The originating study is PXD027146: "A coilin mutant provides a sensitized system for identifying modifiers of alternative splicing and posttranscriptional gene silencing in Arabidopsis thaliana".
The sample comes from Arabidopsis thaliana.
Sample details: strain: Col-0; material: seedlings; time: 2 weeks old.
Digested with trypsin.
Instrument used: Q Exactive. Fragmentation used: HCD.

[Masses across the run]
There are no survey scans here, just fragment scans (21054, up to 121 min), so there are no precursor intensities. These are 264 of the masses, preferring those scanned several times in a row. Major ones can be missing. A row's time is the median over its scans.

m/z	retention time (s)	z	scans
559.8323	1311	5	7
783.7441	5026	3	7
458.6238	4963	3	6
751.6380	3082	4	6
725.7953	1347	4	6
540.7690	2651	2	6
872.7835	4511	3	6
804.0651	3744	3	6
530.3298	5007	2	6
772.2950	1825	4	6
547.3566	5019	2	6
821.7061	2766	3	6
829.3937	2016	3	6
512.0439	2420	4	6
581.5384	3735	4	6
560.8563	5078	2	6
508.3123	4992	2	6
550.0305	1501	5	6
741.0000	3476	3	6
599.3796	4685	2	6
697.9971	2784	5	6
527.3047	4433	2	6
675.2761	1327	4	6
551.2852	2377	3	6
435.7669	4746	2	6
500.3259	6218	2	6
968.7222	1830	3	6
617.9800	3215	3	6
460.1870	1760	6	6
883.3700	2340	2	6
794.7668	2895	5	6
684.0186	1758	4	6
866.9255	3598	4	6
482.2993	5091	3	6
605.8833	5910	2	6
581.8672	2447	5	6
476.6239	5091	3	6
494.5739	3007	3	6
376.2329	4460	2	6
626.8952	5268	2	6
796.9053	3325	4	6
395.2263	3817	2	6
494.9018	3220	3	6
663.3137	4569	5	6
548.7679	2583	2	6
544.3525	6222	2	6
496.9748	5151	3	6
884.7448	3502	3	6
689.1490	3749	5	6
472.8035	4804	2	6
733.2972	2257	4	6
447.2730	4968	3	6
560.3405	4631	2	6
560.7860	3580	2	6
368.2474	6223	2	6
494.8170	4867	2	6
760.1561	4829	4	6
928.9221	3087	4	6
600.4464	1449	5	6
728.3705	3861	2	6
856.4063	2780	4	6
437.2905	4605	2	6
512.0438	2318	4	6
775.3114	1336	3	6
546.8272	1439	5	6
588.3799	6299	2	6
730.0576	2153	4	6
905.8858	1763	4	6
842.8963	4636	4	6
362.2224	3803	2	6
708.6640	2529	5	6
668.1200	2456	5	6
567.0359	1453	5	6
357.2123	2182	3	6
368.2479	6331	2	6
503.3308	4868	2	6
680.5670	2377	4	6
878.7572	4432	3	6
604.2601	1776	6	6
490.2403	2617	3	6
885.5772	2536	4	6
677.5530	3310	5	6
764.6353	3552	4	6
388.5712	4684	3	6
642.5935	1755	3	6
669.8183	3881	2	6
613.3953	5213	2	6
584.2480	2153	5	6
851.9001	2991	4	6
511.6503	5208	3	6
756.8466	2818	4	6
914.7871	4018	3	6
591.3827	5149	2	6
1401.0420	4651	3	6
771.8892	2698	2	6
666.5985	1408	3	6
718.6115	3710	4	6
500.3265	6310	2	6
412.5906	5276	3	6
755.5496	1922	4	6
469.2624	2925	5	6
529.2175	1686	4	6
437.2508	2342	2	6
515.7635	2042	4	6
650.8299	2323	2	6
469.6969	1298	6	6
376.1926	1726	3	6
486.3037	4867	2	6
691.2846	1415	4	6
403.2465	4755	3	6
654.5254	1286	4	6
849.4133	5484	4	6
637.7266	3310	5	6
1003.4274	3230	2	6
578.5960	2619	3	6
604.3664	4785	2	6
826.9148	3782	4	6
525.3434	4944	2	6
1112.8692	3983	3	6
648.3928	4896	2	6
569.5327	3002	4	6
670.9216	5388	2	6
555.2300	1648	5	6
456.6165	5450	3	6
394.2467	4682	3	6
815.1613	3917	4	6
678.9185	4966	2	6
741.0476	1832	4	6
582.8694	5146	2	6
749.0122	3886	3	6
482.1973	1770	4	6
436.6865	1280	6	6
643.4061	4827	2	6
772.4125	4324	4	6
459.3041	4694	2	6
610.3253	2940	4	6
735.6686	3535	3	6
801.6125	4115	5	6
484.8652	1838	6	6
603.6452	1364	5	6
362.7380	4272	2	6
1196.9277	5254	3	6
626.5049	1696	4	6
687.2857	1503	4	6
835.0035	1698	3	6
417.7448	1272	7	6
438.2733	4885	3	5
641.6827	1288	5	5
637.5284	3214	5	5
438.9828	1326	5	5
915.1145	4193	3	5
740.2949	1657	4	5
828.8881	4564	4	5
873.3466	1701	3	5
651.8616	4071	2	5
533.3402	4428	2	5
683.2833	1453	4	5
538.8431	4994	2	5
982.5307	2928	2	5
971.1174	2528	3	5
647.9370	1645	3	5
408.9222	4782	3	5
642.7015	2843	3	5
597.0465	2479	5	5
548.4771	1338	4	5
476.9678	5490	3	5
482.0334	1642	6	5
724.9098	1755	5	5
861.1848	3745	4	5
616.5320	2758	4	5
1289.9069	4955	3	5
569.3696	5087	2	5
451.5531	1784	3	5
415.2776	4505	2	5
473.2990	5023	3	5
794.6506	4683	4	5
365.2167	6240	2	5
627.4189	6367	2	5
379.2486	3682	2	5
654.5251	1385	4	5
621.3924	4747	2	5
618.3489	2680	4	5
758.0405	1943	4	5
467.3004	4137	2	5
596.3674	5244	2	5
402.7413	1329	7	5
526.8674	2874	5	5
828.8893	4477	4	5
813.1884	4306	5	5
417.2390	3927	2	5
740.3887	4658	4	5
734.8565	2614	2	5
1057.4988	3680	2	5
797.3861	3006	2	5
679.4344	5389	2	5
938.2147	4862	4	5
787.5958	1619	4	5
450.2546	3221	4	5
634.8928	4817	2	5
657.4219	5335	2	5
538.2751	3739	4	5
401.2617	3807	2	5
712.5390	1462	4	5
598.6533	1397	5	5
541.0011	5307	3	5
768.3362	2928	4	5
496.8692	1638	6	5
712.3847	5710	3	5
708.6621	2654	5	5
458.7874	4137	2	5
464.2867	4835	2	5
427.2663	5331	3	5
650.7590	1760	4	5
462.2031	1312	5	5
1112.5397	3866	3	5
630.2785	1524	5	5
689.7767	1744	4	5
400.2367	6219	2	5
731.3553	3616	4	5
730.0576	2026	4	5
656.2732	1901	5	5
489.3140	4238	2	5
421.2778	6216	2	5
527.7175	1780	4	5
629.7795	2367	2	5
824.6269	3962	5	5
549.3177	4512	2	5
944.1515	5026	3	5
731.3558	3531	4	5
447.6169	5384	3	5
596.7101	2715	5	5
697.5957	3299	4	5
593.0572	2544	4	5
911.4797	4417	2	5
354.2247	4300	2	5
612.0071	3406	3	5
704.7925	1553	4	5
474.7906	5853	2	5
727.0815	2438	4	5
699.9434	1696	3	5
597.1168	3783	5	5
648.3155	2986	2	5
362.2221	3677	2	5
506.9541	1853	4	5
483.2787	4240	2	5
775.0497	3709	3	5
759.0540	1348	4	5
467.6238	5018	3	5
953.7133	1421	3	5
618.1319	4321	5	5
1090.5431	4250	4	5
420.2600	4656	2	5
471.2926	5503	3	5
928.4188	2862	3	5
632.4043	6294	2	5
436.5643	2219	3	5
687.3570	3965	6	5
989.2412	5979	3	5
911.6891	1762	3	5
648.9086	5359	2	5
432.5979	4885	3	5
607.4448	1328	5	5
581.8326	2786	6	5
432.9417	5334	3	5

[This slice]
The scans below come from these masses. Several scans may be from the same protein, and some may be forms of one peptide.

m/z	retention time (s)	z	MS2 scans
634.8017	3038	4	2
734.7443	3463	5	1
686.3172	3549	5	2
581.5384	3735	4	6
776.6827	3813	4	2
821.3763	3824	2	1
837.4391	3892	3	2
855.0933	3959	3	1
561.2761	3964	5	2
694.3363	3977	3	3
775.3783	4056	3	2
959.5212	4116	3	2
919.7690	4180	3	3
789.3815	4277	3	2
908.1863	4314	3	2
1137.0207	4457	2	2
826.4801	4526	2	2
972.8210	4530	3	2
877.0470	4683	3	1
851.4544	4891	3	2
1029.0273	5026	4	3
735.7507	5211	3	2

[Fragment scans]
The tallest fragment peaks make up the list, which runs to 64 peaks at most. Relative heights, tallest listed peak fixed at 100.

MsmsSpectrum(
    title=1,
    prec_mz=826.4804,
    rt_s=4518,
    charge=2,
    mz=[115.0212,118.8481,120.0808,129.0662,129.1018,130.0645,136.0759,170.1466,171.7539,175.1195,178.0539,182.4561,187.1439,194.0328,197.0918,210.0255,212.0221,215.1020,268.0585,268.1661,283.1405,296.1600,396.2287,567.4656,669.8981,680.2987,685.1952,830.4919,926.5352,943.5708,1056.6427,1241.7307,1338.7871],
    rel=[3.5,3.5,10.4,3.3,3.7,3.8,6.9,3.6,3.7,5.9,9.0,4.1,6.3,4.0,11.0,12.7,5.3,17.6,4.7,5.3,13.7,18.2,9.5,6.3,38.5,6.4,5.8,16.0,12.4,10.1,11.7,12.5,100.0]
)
Best candidate: (ac)-ATVPGQLIWEIVKR
Reliability: 99%
Protein: Large ribosomal subunit protein eL28y (RPL28C, Q9M0E2)
Marked peaks: y1 +R 175.1195 | y6 830.4919 | y7 +I 943.5708 | y8 +L 1056.6427 | y10 +GQ 1241.7307 | y11 +P 1338.7871 | y11++ 669.8981 | b2 +(ac)-AT 215.1020 | y7-NH3 926.5352 | b2-H2O 197.0918 | b3-H2O 296.1600 | internal PGQ 283.1405

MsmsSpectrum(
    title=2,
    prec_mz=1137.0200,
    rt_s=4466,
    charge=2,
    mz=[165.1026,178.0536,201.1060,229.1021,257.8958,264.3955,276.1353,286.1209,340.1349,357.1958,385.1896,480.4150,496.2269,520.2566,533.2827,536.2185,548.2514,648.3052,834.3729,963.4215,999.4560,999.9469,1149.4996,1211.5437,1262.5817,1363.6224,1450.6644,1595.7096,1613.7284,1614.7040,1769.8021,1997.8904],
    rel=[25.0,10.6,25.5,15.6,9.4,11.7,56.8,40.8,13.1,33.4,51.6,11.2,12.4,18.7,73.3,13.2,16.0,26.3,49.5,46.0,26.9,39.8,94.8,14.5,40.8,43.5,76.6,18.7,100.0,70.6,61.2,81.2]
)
Best candidate: FQPMGVYSTLWEADDWATR
Reliability: 99%
Protein: Probable xyloglucan endotransglucosylase/hydrolase protein 7 (XTH7, Q8LER3)
Marked peaks: y4 533.2827 | y5 +D 648.3052 | y7 +AD 834.3729 | y8 +E 963.4215 | y9 +W 1149.4996 | y10 +L 1262.5817 | y11 +T 1363.6224 | y12 +S 1450.6644 | y13 +Y 1613.7284 | y15 +GV 1769.8021 | y17++ +PM 999.4560 | b2 +FQ 276.1353 | b17 1997.8904 | y13-H2O 1595.7096 | internal PM-CO 201.1060 | internal PM 229.1021 | internal PMG 286.1209 | internal PMGV 385.1896 | internal PMGVY 548.2514

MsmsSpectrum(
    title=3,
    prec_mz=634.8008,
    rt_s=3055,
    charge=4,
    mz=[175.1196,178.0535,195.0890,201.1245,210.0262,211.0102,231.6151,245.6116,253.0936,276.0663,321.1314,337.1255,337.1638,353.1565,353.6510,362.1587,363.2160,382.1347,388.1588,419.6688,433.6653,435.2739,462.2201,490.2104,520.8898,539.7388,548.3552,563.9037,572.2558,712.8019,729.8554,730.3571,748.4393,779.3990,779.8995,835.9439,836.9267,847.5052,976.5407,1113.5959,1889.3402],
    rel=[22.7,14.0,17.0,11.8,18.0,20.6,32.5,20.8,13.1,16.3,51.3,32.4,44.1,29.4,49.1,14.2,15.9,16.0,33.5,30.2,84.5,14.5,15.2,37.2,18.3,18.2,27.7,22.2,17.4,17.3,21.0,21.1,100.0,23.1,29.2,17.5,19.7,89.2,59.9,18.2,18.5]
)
Best candidate: HGSAHTDC(cam)IVTEDHEVAELFLR
Reliability: 99%
Protein: Delta-1-pyrroline-5-carboxylate synthase A (P5CSA, P54887)
Marked peaks: y1 +R 175.1196 | y3 +FL 435.2739 | y4 +L 548.3552 | y6 +AE 748.4393 | y7 +V 847.5052 | y8 +E 976.5407 | y9 +H 1113.5959 | y12++ +TED 729.8554 | y13++ +V 779.3990 | y14++ +I 835.9439 | b2 +HG 195.0890 | b4 +SA 353.1565 | b5 +H 490.2104 | b5++ 245.6116 | b7++ +TD 353.6510 | b8++ +C(cam) 433.6653 | b10++ +IV 539.7388 | b14+++ 520.8898 | b15+++ +E 563.9037 | a5 462.2201 | internal VT 201.1245 | internal DH 253.0936 | internal DC(cam) 276.0663 | internal EDH 382.1347 | y12++ isotope 730.3571 | y13++ isotope 779.8995

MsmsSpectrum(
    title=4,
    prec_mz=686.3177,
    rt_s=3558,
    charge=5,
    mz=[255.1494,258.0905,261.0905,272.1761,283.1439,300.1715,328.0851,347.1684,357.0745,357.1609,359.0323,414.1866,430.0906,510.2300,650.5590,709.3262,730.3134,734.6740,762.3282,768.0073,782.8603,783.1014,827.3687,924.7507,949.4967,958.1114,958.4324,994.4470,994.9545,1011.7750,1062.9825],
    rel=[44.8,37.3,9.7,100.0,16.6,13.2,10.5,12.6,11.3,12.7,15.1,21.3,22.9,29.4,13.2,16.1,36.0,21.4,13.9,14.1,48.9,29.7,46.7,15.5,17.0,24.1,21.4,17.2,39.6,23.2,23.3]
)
Best candidate: WIPC(cam)VEFELEHGFVYREHGNTPGYYDGR
Reliability: 90%
Protein: Ribulose bisphosphate carboxylase small subunit 2B, chloroplastic (RBCS-2B, P10797) (or a close relative)
Marked peaks: y3 +DGR 347.1684 | y4 +Y 510.2300 | y6 +GY 730.3134 | y7 +P 827.3687 | y7++ 414.1866 | y17++ 994.4470 | y18++ +H 1062.9825 | y23+++ 924.7507 | b2 +WI 300.1715 | a2 272.1761 | internal PC(cam) 258.0905 | internal PC(cam)V 357.1609 | y17++ isotope 994.9545

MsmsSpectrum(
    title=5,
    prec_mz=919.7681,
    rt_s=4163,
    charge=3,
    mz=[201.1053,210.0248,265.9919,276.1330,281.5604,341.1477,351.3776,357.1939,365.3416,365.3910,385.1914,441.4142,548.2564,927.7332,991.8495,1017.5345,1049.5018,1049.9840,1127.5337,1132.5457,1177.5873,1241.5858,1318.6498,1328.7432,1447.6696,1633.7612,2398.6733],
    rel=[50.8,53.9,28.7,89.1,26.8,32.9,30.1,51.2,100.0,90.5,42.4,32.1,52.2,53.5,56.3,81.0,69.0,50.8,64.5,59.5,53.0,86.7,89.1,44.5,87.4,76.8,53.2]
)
Against scan 2, the neutral mass is about 484.26 Da heavier. The peaks in common include scan 2's b2. Shifted by that mass: scan 2's y4 to 1017.5345 (y9 here), y7 to 1318.6498 (y12 here), y8 to 1447.6696 (y13 here), y9 to 1633.7612 (y14 here).
Best candidate: FQPMGVYSTLWEADDWATRGGIEK
Reliability: 90%
Protein: Probable xyloglucan endotransglucosylase/hydrolase protein 7 (XTH7, Q8LER3)
Marked peaks: y9 1017.5345 | y12 +ADD 1318.6498 | y13 +E 1447.6696 | y14 +W 1633.7612 | y18++ 1049.5018 | y20++ +GV 1127.5337 | b2 +FQ 276.1330 | b22++ 1241.5858 | internal PMGV 385.1914 | internal PMGVY 548.2564

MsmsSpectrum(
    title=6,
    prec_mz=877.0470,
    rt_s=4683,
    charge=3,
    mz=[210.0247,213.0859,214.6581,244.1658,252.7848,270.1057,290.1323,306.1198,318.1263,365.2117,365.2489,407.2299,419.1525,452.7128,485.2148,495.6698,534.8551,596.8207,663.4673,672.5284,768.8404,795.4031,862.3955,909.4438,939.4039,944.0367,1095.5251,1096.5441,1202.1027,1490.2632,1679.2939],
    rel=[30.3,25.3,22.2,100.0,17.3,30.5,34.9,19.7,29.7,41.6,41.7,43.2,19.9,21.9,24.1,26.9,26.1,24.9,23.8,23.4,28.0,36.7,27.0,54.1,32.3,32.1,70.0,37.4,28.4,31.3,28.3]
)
Best candidate: WMFDEEEANGPDIWNTTWYPK
Reliability: 90%
Protein: Large ribosomal subunit protein uL13c (RPL13, Q9SYL9)
Marked peaks: y2 +PK 244.1658 | y3 +Y 407.2299 | y6 +TTW 795.4031 | y7 +N 909.4438 | y8 +W 1095.5251 | b2 +WM 318.1263 | a2 290.1323 | internal GPD 270.1057

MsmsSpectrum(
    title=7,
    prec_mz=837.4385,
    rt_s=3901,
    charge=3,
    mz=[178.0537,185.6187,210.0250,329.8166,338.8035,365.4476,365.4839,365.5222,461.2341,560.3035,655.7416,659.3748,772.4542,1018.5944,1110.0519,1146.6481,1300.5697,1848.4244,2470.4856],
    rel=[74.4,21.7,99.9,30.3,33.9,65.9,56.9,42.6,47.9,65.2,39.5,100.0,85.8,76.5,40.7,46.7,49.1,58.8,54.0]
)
Best candidate: GKNLASYTPSVDMGAFVIVVNAEK
Reliability: 90%
Protein: Large ribosomal subunit protein uL13c (RPL13, Q9SYL9)
Marked peaks: y4 461.2341 | y5 +V 560.3035 | y6 +V 659.3748 | y7 +I 772.4542 | y9 +FV 1018.5944 | y11 +GA 1146.6481

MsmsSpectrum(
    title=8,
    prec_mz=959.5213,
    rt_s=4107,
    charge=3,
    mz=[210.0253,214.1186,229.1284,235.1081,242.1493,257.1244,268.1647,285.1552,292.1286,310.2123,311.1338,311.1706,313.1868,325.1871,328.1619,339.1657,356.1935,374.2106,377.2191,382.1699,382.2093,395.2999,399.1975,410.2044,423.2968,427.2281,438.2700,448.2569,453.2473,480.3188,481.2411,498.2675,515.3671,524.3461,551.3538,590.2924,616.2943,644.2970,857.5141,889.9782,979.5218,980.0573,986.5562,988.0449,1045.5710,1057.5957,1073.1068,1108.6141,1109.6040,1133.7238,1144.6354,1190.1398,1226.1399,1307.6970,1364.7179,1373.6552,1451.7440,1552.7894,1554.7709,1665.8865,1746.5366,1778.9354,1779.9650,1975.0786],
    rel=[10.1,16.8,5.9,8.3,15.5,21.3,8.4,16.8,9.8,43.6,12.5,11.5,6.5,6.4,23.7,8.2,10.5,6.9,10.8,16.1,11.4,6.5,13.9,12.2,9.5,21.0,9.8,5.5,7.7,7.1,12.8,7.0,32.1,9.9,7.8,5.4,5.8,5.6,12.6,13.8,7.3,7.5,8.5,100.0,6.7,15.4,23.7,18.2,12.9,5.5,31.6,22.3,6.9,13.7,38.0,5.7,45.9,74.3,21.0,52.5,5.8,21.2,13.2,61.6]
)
Best candidate: AAVNAAYAGIPVIITSGYSAENIDKVLR
Reliability: 99%
Protein: Delta-1-pyrroline-5-carboxylate synthase A (P5CSA, P54887)
Marked peaks: y4 515.3671 | y7 +NID 857.5141 | y8 +E 986.5562 | y9 +A 1057.5957 | y10 +S 1144.6354 | y11 +Y 1307.6970 | y12 +G 1364.7179 | y13 +S 1451.7440 | y14 +T 1552.7894 | y15 +I 1665.8865 | y16 +I 1778.9354 | y16++ 889.9782 | y18 +PV 1975.0786 | y18++ 988.0449 | y20++ +GI 1073.1068 | y21++ +A 1108.6141 | y22++ +Y 1190.1398 | b3 +AAV 242.1493 | b4 +N 356.1935 | b5 +A 427.2281 | b6 +A 498.2675 | y18-NH3++ 979.5218 | b4-NH3 339.1657 | b5-NH3 410.2044 | b6-NH3 481.2411 | b7-NH3 644.2970 | internal VN 214.1186 | internal AY 235.1081 | internal NAA 257.1244 | internal GIP 268.1647 | internal AVN 285.1552 | internal YAG 292.1286 | internal IPV 310.2123 | internal IPVI 423.2968 | internal PVIIT 524.3461

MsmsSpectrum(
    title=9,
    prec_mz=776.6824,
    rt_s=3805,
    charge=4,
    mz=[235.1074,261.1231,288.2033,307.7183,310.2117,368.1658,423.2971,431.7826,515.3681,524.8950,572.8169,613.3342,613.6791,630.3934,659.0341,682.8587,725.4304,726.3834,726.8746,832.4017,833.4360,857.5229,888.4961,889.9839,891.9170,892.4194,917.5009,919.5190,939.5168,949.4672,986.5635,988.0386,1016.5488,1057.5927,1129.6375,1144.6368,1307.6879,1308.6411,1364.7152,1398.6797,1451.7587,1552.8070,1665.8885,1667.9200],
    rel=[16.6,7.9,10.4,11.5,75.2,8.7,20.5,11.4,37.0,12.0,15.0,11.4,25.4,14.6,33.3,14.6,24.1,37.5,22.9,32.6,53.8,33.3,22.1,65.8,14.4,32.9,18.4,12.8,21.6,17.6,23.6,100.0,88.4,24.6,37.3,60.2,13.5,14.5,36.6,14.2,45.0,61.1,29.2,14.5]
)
Against scan 8, the neutral mass is about 227.16 Da heavier. The peaks in common include that scan's y10, y11, y12, y13, y14, y15, y16++ and y18++. Moved by the same mass: scan 8's b6 to 725.4304 (b8 here).
Best candidate: VKAAVNAAYAGIPVIITSGYSAENIDKVLR
Reliability: 99%
Protein: Delta-1-pyrroline-5-carboxylate synthase A (P5CSA, P54887)
Marked peaks: y2 +LR 288.2033 | y4 +KV 515.3681 | y5 +D 630.3934 | y7 +NI 857.5229 | y8 +E 986.5635 | y9 +A 1057.5927 | y10 +S 1144.6368 | y10++ 572.8169 | y11 +Y 1307.6879 | y12 +G 1364.7152 | y12++ 682.8587 | y13 +S 1451.7587 | y13++ 726.3834 | y14 +T 1552.8070 | y15 +I 1665.8885 | y15++ 833.4360 | y16++ +I 889.9839 | y17++ +V 939.5168 | y18++ +P 988.0386 | y18+++ 659.0341 | b8 725.4304 | b9 +Y 888.4961 | b11 +AG 1016.5488 | b12 +I 1129.6375 | internal AY 235.1074 | internal IPV 310.2117 | internal IPVI 423.2971

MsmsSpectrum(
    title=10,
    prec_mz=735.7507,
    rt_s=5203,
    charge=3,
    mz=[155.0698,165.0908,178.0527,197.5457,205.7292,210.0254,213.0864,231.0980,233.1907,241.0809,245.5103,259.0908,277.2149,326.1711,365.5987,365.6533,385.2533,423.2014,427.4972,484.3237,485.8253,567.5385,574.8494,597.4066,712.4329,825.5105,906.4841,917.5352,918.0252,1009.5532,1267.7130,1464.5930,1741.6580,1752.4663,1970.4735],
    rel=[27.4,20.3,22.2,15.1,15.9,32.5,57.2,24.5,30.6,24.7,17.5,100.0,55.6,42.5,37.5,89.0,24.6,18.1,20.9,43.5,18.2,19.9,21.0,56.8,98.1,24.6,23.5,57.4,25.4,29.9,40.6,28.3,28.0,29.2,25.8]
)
Best candidate: EEIPDLLKLDDVIDLVIPR
Reliability: 90%
Protein: Delta-1-pyrroline-5-carboxylate synthase A (P5CSA, P54887) (or a close relative)
Marked peaks: y3 +IPR 385.2533 | y4 +V 484.3237 | y5 +L 597.4066 | y6 +D 712.4329 | y7 +I 825.5105 | y11 1267.7130 | y16++ 917.5352 | b2 +EE 259.0908 | b2-H2O 241.0809 | a2 231.0980 | internal IPD 326.1711

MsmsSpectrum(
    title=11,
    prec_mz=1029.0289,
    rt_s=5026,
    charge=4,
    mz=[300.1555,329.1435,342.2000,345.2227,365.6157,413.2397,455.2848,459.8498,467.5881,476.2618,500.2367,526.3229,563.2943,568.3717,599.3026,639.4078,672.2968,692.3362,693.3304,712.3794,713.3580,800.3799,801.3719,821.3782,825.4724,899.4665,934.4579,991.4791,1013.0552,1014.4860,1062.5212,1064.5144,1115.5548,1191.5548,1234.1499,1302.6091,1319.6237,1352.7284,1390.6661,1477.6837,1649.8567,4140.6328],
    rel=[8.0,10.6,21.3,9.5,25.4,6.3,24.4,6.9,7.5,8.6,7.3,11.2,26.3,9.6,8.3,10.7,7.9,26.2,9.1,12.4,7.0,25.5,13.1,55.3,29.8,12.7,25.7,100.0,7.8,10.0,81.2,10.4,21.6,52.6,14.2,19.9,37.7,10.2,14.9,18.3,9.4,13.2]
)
Best candidate: ILLDIADALEANVTTIKAENELDVASAQEAGLEESMVAR
Reliability: 90%
Protein: Delta-1-pyrroline-5-carboxylate synthase A (P5CSA, P54887)
Marked peaks: y3 +VAR 345.2227 | y4 +M 476.2618 | y5 +S 563.2943 | y6 +E 692.3362 | y7 +E 821.3782 | y8 +L 934.4579 | y9 +G 991.4791 | y10 +A 1062.5212 | y11 +E 1191.5548 | y12 +Q 1319.6237 | y13 +A 1390.6661 | y14 +S 1477.6837 | b4 455.2848 | b5 +I 568.3717 | b6 +A 639.4078 | b8 +DA 825.4724 | y12-NH3 1302.6091 | internal DIA 300.1555 | internal AQE 329.1435 | internal LLD 342.2000 | internal LDIA 413.2397

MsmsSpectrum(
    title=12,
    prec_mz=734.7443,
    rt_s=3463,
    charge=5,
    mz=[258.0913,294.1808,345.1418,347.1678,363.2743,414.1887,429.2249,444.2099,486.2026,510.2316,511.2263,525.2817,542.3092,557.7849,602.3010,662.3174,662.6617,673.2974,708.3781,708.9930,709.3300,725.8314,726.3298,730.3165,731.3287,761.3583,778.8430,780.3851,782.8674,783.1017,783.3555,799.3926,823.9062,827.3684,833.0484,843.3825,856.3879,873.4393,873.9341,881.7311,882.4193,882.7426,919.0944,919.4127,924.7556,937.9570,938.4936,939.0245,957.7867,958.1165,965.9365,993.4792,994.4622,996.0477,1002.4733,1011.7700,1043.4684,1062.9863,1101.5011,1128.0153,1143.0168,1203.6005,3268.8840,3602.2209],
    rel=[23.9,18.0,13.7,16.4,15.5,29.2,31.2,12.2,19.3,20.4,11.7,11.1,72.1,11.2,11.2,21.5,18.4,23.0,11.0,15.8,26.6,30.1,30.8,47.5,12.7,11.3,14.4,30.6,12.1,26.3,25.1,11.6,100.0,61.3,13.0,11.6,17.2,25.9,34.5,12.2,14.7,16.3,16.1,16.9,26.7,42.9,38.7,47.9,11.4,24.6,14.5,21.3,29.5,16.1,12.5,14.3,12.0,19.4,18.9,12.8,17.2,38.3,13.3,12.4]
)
Relative to scan 4, the neutral mass is about 242.13 Da heavier. Recurring here: that scan's y3, y4, y6, y7, y7++, y17++, y18++ and y23+++. Moved by the same mass: scan 4's b2 to 542.3092 (b4 here).
Best candidate: NKWIPC(cam)VEFELEHGFVYREHGNTPGYYDGR
Reliability: 99%
Protein: Ribulose bisphosphate carboxylase small subunit 2B, chloroplastic (RBCS-2B, P10797) (or a close relative)
Marked peaks: y3 +DGR 347.1678 | y4 +Y 510.2316 | y5 +Y 673.2974 | y6 +G 730.3165 | y7 +P 827.3684 | y7++ 414.1887 | y17++ 994.4622 | y18++ +H 1062.9863 | y18+++ 708.9930 | y22+++ 881.7311 | y23+++ +E 924.7556 | y26+++ +PC(cam)V 1043.4684 | b3 +NKW 429.2249 | b4 +I 542.3092 | b6 +PC(cam) 799.3926 | b16++ 993.4792 | b16+++ 662.6617 | b4-NH3 525.2817 | internal PC(cam)VE 486.2026 | y18+++ isotope 709.3300

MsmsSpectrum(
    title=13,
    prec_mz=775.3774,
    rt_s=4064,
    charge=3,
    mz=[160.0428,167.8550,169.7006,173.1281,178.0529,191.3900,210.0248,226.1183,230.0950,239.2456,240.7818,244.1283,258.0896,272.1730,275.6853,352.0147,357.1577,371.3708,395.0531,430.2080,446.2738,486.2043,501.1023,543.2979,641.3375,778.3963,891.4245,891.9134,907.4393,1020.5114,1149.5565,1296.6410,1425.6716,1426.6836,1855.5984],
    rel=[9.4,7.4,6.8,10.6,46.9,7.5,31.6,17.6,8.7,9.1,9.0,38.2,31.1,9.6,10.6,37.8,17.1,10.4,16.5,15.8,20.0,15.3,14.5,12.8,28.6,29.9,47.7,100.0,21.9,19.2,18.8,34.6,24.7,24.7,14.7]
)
Best candidate: N(deam)KWIPC(cam)VEFELEHGFVYR
Reliability: 90%
Protein: Ribulose bisphosphate carboxylase small subunit 2B, chloroplastic (RBCS-2B, P10797) (or a close relative)
Marked peaks: y5 641.3375 | y6 +H 778.3963 | y7 +E 907.4393 | y8 +L 1020.5114 | y9 +E 1149.5565 | y10 +F 1296.6410 | y11 +E 1425.6716 | y14++ +PC(cam)V 891.4245 | b2 +N(deam)K 244.1283 | b3 +W 430.2080 | b4 +I 543.2979 | b2-H2O 226.1183 | internal PC(cam)V 357.1577 | y11 isotope 1426.6836

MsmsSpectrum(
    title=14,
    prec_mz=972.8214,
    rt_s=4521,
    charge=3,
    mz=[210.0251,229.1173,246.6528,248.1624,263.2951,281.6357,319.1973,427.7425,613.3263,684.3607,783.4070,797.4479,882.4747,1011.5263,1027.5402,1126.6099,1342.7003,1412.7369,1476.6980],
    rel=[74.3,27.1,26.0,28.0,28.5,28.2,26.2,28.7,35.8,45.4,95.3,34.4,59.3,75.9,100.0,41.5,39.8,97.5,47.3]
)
Best candidate: GLRGDANVVEC(cam)SFVASQVTELAFFATK
Reliability: 90%
Protein: Malate dehydrogenase 2, peroxisomal (PMDH2, Q9ZP05)
Marked peaks: y2 +TK 248.1624 | y3 +A 319.1973 | y5 +FF 613.3263 | y6 +A 684.3607 | y7 +L 797.4479 | y9 +TE 1027.5402 | y10 +V 1126.6099 | y13 +ASQ 1412.7369 | b8 783.4070 | b9 +V 882.4747 | b10 +E 1011.5263 | internal VE 229.1173

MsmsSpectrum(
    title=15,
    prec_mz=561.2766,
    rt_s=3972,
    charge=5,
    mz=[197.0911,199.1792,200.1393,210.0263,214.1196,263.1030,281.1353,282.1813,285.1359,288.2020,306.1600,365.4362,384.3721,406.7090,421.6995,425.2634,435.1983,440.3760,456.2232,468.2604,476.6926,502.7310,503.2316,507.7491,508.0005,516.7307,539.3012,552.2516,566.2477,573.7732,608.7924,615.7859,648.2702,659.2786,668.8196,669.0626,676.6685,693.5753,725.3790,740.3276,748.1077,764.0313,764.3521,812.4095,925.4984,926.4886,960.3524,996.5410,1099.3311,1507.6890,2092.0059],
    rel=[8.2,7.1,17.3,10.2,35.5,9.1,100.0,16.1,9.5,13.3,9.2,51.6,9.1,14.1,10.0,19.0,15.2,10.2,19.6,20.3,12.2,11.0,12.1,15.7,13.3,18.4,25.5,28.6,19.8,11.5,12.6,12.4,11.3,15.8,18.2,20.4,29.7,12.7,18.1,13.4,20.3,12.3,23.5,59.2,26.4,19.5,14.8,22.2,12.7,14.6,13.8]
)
Best candidate: VNLWFDPSRDFHEYAISWNHLR
Reliability: 90%
Protein: Probable xyloglucan endotransglucosylase/hydrolase protein 7 (XTH7, Q8LER3)
Marked peaks: y2 +LR 288.2020 | y3 +H 425.2634 | y4 +N 539.3012 | y5 +W 725.3790 | y6 +S 812.4095 | y6++ 406.7090 | y7 +I 925.4984 | y8 +A 996.5410 | y16+++ 676.6685 | y18+++ +FD 764.0313 | b2 +VN 214.1196 | b2-NH3 197.0911

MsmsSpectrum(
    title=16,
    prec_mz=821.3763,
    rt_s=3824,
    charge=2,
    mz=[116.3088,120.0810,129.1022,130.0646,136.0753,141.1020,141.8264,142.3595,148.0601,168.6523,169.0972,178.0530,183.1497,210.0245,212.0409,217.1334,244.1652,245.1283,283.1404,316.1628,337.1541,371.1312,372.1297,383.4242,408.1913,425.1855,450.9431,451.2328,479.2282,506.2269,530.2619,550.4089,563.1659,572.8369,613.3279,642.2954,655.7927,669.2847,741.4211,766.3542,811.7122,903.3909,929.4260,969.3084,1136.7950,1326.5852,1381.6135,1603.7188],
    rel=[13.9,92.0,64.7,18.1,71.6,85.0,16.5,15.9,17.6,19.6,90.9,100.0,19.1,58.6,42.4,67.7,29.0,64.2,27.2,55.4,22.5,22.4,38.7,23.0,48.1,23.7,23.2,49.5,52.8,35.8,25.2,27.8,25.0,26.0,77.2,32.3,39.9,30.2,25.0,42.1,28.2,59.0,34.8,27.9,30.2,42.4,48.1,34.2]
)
Best candidate: APFYAYYKDFDIE
Reliability: 99%
Protein: Probable xyloglucan endotransglucosylase/hydrolase protein 7 (XTH7, Q8LER3) (or a close relative)
Marked peaks: y1 +E 148.0601 | y6 766.3542 | y7 +Y 929.4260 | y10 +YAY 1326.5852 | b2 +AP 169.0972 | b3 +F 316.1628 | b4 +Y 479.2282 | b11 1381.6135 | a2 141.1020 | a4 451.2328 | internal PFY 408.1913 | internal KDFD 506.2269 | internal PFYAY 642.2954 | imm(F) 120.0810 | imm(Y) 136.0753

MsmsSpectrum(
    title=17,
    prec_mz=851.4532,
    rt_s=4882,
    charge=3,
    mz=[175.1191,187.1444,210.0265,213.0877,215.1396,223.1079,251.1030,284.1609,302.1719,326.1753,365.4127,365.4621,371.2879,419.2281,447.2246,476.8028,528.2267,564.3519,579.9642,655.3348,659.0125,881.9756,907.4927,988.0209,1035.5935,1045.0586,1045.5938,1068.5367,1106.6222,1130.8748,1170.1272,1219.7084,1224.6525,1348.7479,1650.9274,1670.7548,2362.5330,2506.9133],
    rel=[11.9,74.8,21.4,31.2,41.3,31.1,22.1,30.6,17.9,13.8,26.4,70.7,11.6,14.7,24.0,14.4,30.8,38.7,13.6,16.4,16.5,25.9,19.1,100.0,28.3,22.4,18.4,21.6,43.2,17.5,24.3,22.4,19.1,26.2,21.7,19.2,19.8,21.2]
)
Best candidate: TLSYLPDLSDVELAKEVDYLLR
Reliability: 99%
Protein: Ribulose bisphosphate carboxylase small subunit 2B, chloroplastic (RBCS-2B, P10797) (or a close relative)
Marked peaks: y1 +R 175.1191 | y4 +YLL 564.3519 | y7 +EVD 907.4927 | y8 +K 1035.5935 | y9 +A 1106.6222 | y10 +L 1219.7084 | y11 +E 1348.7479 | y15++ 881.9756 | y17++ +PD 988.0209 | b2 +TL 215.1396 | b3 +S 302.1719 | b3-H2O 284.1609 | b4-H2O 447.2246 | a2 187.1444 | internal PD 213.0877 | internal SY-CO 223.1079 | internal SY 251.1030

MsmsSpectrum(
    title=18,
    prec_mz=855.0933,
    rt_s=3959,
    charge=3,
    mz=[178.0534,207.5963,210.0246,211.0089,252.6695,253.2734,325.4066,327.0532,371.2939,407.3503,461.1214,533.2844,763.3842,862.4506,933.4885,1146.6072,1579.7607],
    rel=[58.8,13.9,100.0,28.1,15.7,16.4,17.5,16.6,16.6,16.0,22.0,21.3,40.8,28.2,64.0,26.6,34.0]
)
Best candidate: GVVATTDAVEGC(cam)TGVNVAVMVGGFPR
Reliability: 60%
Protein: Malate dehydrogenase 1, cytoplasmic (MDH1, P93819), if the peptide is right
Marked peaks: y5 533.2844 | y7 +MV 763.3842 | y8 +V 862.4506 | y9 +A 933.4885 | y11 +NV 1146.6072

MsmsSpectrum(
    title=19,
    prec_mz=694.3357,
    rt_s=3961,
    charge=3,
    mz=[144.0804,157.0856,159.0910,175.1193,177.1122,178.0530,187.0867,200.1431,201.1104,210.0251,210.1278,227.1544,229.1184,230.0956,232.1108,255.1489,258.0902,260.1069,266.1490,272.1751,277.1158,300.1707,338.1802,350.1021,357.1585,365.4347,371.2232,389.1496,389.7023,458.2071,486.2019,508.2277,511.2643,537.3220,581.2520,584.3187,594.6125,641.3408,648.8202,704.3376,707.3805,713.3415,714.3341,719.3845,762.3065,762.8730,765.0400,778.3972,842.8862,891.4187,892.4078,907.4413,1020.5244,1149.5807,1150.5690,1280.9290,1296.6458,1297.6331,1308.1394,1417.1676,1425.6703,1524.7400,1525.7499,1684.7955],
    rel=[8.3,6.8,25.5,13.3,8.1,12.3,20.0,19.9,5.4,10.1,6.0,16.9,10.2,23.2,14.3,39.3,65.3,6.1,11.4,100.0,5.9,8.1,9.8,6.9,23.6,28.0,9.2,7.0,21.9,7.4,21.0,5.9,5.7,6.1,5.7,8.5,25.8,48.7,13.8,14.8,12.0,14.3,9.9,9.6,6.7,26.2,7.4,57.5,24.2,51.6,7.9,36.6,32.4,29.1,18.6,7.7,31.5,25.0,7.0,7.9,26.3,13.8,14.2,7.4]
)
Relative to scan 13, the neutral mass is about 243.13 Da lighter. Shared peaks include that scan's y5, y6, y7, y8, y9, y10, y11 and y14++. Shifted by that mass: scan 13's b4 to 300.1707 (b2 here).
Best candidate: WIPC(cam)VEFELEHGFVYR
Reliability: 99%
Protein: Ribulose bisphosphate carboxylase small subunit 2B, chloroplastic (RBCS-2B, P10797) (or a close relative)
Marked peaks: y1 +R 175.1193 | y2 +Y 338.1802 | y4 +FV 584.3187 | y5 +G 641.3408 | y6 +H 778.3972 | y6++ 389.7023 | y7 +E 907.4413 | y8 +L 1020.5244 | y9 +E 1149.5807 | y10 +F 1296.6458 | y10++ 648.8202 | y11 +E 1425.6703 | y11++ 713.3415 | y12 +V 1524.7400 | y12++ 762.8730 | y13 +C(cam) 1684.7955 | y13++ 842.8862 | y14++ +P 891.4187 | y14+++ 594.6125 | b2 +WI 300.1707 | y11-H2O++ 704.3376 | a2 272.1751 | internal VE 229.1184 | internal PC(cam)-CO 230.0956 | internal C(cam)V-CO 232.1108 | internal PC(cam) 258.0902 | internal C(cam)V 260.1069 | internal EF 277.1158 | internal PC(cam)V 357.1585 | internal C(cam)VE 389.1496 | internal PC(cam)VE 486.2019 | internal PC(cam)VEFE 762.3065 | imm(W) 159.0910 | y12 isotope 1525.7499

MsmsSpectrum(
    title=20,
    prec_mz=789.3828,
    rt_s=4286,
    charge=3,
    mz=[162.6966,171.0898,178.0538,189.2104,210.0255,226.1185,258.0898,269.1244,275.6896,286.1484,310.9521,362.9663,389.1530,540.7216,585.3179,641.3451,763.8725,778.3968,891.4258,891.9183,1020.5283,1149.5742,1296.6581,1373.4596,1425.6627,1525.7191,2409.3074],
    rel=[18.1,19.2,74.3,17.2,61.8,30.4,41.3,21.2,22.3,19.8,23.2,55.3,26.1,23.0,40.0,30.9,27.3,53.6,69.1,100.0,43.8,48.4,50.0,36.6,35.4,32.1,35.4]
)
Relative to scan 13, this peptide measures about 42.02 Da heavier. Recurring here: that scan's y5, y6, y8, y9, y10, y11 and y14++. Shifted by that mass: that scan's b2 to 286.1484, b4 to 585.3179.
Best candidate: (carb)-NKWIPC(cam)VEFELEHGFVYR
Reliability: 80%
Protein: Ribulose bisphosphate carboxylase small subunit 2B, chloroplastic (RBCS-2B, P10797) (or a close relative), if the peptide is right
Marked peaks: y5 641.3451 | y6 +H 778.3968 | y8 +LE 1020.5283 | y9 +E 1149.5742 | y10 +F 1296.6581 | y11 +E 1425.6627 | y14++ +PC(cam)V 891.4258 | b2 +(carb)-NK 286.1484 | b4 +WI 585.3179 | b14++ 891.9183 | b2-NH3 269.1244 | internal PC(cam) 258.0898 | internal C(cam)VE 389.1530

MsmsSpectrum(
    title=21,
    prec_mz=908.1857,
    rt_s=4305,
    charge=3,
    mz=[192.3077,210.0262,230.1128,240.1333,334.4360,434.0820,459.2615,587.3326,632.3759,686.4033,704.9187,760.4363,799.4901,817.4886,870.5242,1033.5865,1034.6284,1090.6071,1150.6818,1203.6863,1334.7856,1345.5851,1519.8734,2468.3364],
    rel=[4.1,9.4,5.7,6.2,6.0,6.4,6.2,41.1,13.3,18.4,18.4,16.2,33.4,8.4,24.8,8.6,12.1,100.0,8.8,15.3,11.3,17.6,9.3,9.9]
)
Best candidate: (ac)-AKEPVRVLVTGAAGQIGYALVPMIAR
Reliability: 90%
Protein: Malate dehydrogenase 1, cytoplasmic (MDH1, P93819) (or a close relative)
Marked peaks: y5 587.3326 | y6 +V 686.4033 | y7 +L 799.4901 | y8 +A 870.5242 | y9 +Y 1033.5865 | y10 +G 1090.6071 | y11 +I 1203.6863 | b9 1034.6284 | b12++ +TGA 632.3759 | b13 +A 1334.7856 | b15 +GQ 1519.8734 | b15++ 760.4363 | internal TGA 230.1128

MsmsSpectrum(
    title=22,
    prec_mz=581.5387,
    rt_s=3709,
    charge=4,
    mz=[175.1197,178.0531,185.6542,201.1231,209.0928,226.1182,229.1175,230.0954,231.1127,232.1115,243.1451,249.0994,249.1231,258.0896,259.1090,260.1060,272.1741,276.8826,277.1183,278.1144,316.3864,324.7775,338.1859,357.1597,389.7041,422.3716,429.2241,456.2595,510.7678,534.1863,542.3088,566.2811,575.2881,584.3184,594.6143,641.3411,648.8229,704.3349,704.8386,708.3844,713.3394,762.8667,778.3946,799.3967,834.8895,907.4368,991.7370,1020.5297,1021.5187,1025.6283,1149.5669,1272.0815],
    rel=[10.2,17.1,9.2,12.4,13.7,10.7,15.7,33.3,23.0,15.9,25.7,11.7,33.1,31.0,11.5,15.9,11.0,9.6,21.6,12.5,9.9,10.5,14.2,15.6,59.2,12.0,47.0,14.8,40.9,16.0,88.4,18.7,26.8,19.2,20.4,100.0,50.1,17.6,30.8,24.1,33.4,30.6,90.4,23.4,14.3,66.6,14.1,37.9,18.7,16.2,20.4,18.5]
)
Compared with scan 13, this peptide measures about 0.98 Da lighter. Recurring here: scan 13's y5, y6, y7, y8 and y9. Shifted by that mass: scan 13's b2 to 243.1451, b3 to 429.2241, b4 to 542.3088.
Best candidate: NKWIPC(cam)VEFELEHGFVYR
Reliability: 99%
Protein: Ribulose bisphosphate carboxylase small subunit 2B, chloroplastic (RBCS-2B, P10797) (or a close relative)
Marked peaks: y1 +R 175.1197 | y2 +Y 338.1859 | y4 +FV 584.3184 | y5 +G 641.3411 | y6 +H 778.3946 | y6++ 389.7041 | y7 +E 907.4368 | y8 +L 1020.5297 | y8++ 510.7678 | y9 +E 1149.5669 | y9++ 575.2881 | y10++ +F 648.8229 | y11++ +E 713.3394 | y14+++ +PC(cam)V 594.6143 | b2 +NK 243.1451 | b3 +W 429.2241 | b4 +I 542.3088 | b6 +PC(cam) 799.3967 | y9-H2O++ 566.2811 | y11-H2O++ 704.3349 | y11-NH3++ 704.8386 | b2-NH3 226.1182 | internal VE-CO 201.1231 | internal VE 229.1175 | internal PC(cam)-CO 230.0954 | internal C(cam)V-CO 232.1115 | internal EF-CO 249.1231 | internal PC(cam) 258.0896 | internal EF-H2O 259.1090 | internal C(cam)V 260.1060 | internal EF 277.1183 | internal PC(cam)V 357.1597

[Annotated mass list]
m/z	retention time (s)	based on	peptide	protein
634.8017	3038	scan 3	HGSAHTDC(cam)IVTEDHEVAELFLR	P5CSA
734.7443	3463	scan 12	NKWIPC(cam)VEFELEHGFVYREHGNTPGYYDGR	RBCS-2B (or a close relative)
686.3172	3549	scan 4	WIPC(cam)VEFELEHGFVYREHGNTPGYYDGR	RBCS-2B (or a close relative)
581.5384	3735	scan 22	NKWIPC(cam)VEFELEHGFVYR	RBCS-2B (or a close relative)
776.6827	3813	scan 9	VKAAVNAAYAGIPVIITSGYSAENIDKVLR	P5CSA
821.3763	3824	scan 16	APFYAYYKDFDIE	XTH7 (or a close relative)
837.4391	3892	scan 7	GKNLASYTPSVDMGAFVIVVNAEK	RPL13
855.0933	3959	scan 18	GVVATTDAVEGC(cam)TGVNVAVMVGGFPR (uncertain)	MDH1, if the peptide is right
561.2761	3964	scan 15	VNLWFDPSRDFHEYAISWNHLR	XTH7
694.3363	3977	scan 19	WIPC(cam)VEFELEHGFVYR	RBCS-2B (or a close relative)
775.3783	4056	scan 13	N(deam)KWIPC(cam)VEFELEHGFVYR	RBCS-2B (or a close relative)
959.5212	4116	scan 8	AAVNAAYAGIPVIITSGYSAENIDKVLR	P5CSA
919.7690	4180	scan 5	FQPMGVYSTLWEADDWATRGGIEK	XTH7
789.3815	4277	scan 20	(carb)-NKWIPC(cam)VEFELEHGFVYR (uncertain)	RBCS-2B (or a close relative), if the peptide is right
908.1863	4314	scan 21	(ac)-AKEPVRVLVTGAAGQIGYALVPMIAR	MDH1 (or a close relative)
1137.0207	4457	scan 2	FQPMGVYSTLWEADDWATR	XTH7
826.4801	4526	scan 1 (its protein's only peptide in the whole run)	(ac)-ATVPGQLIWEIVKR	RPL28C (rests on one peptide)
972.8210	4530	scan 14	GLRGDANVVEC(cam)SFVASQVTELAFFATK	PMDH2
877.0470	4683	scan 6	WMFDEEEANGPDIWNTTWYPK	RPL13
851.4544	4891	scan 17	TLSYLPDLSDVELAKEVDYLLR	RBCS-2B (or a close relative)
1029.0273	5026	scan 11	ILLDIADALEANVTTIKAENELDVASAQEAGLEESMVAR	P5CSA
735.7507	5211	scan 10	EEIPDLLKLDDVIDLVIPR	P5CSA (or a close relative)

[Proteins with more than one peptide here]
- Scans 2, 5, 15 and 16: 4 peptides of Probable xyloglucan endotransglucosylase/hydrolase protein 7 (XTH7, Q8LER3). These scans cover residues 141-162, 188-211 and 217-229 of its 293 residues. 1 of the peptides could also come from a close relative.
- Scans 3, 8, 9, 10 and 11: 5 peptides of Delta-1-pyrroline-5-carboxylate synthase A (P5CSA, P54887). These scans cover residues 243-272, 320-358, 472-490 and 620-641 of its 717 residues. 1 of the peptides could also come from a close relative.
- Scans 4, 12, 13, 17, 19 and 22: 5 peptides of Ribulose bisphosphate carboxylase small subunit 2B, chloroplastic (RBCS-2B, P10797). These scans cover residues 69-120 of its 181 residues. Each could also come from a close relative. Scan 20 may belong here too.
- Scans 6 and 7: 2 peptides of Large ribosomal subunit protein uL13c (RPL13, Q9SYL9). These scans cover residues 74-94 and 128-151 of its 241 residues.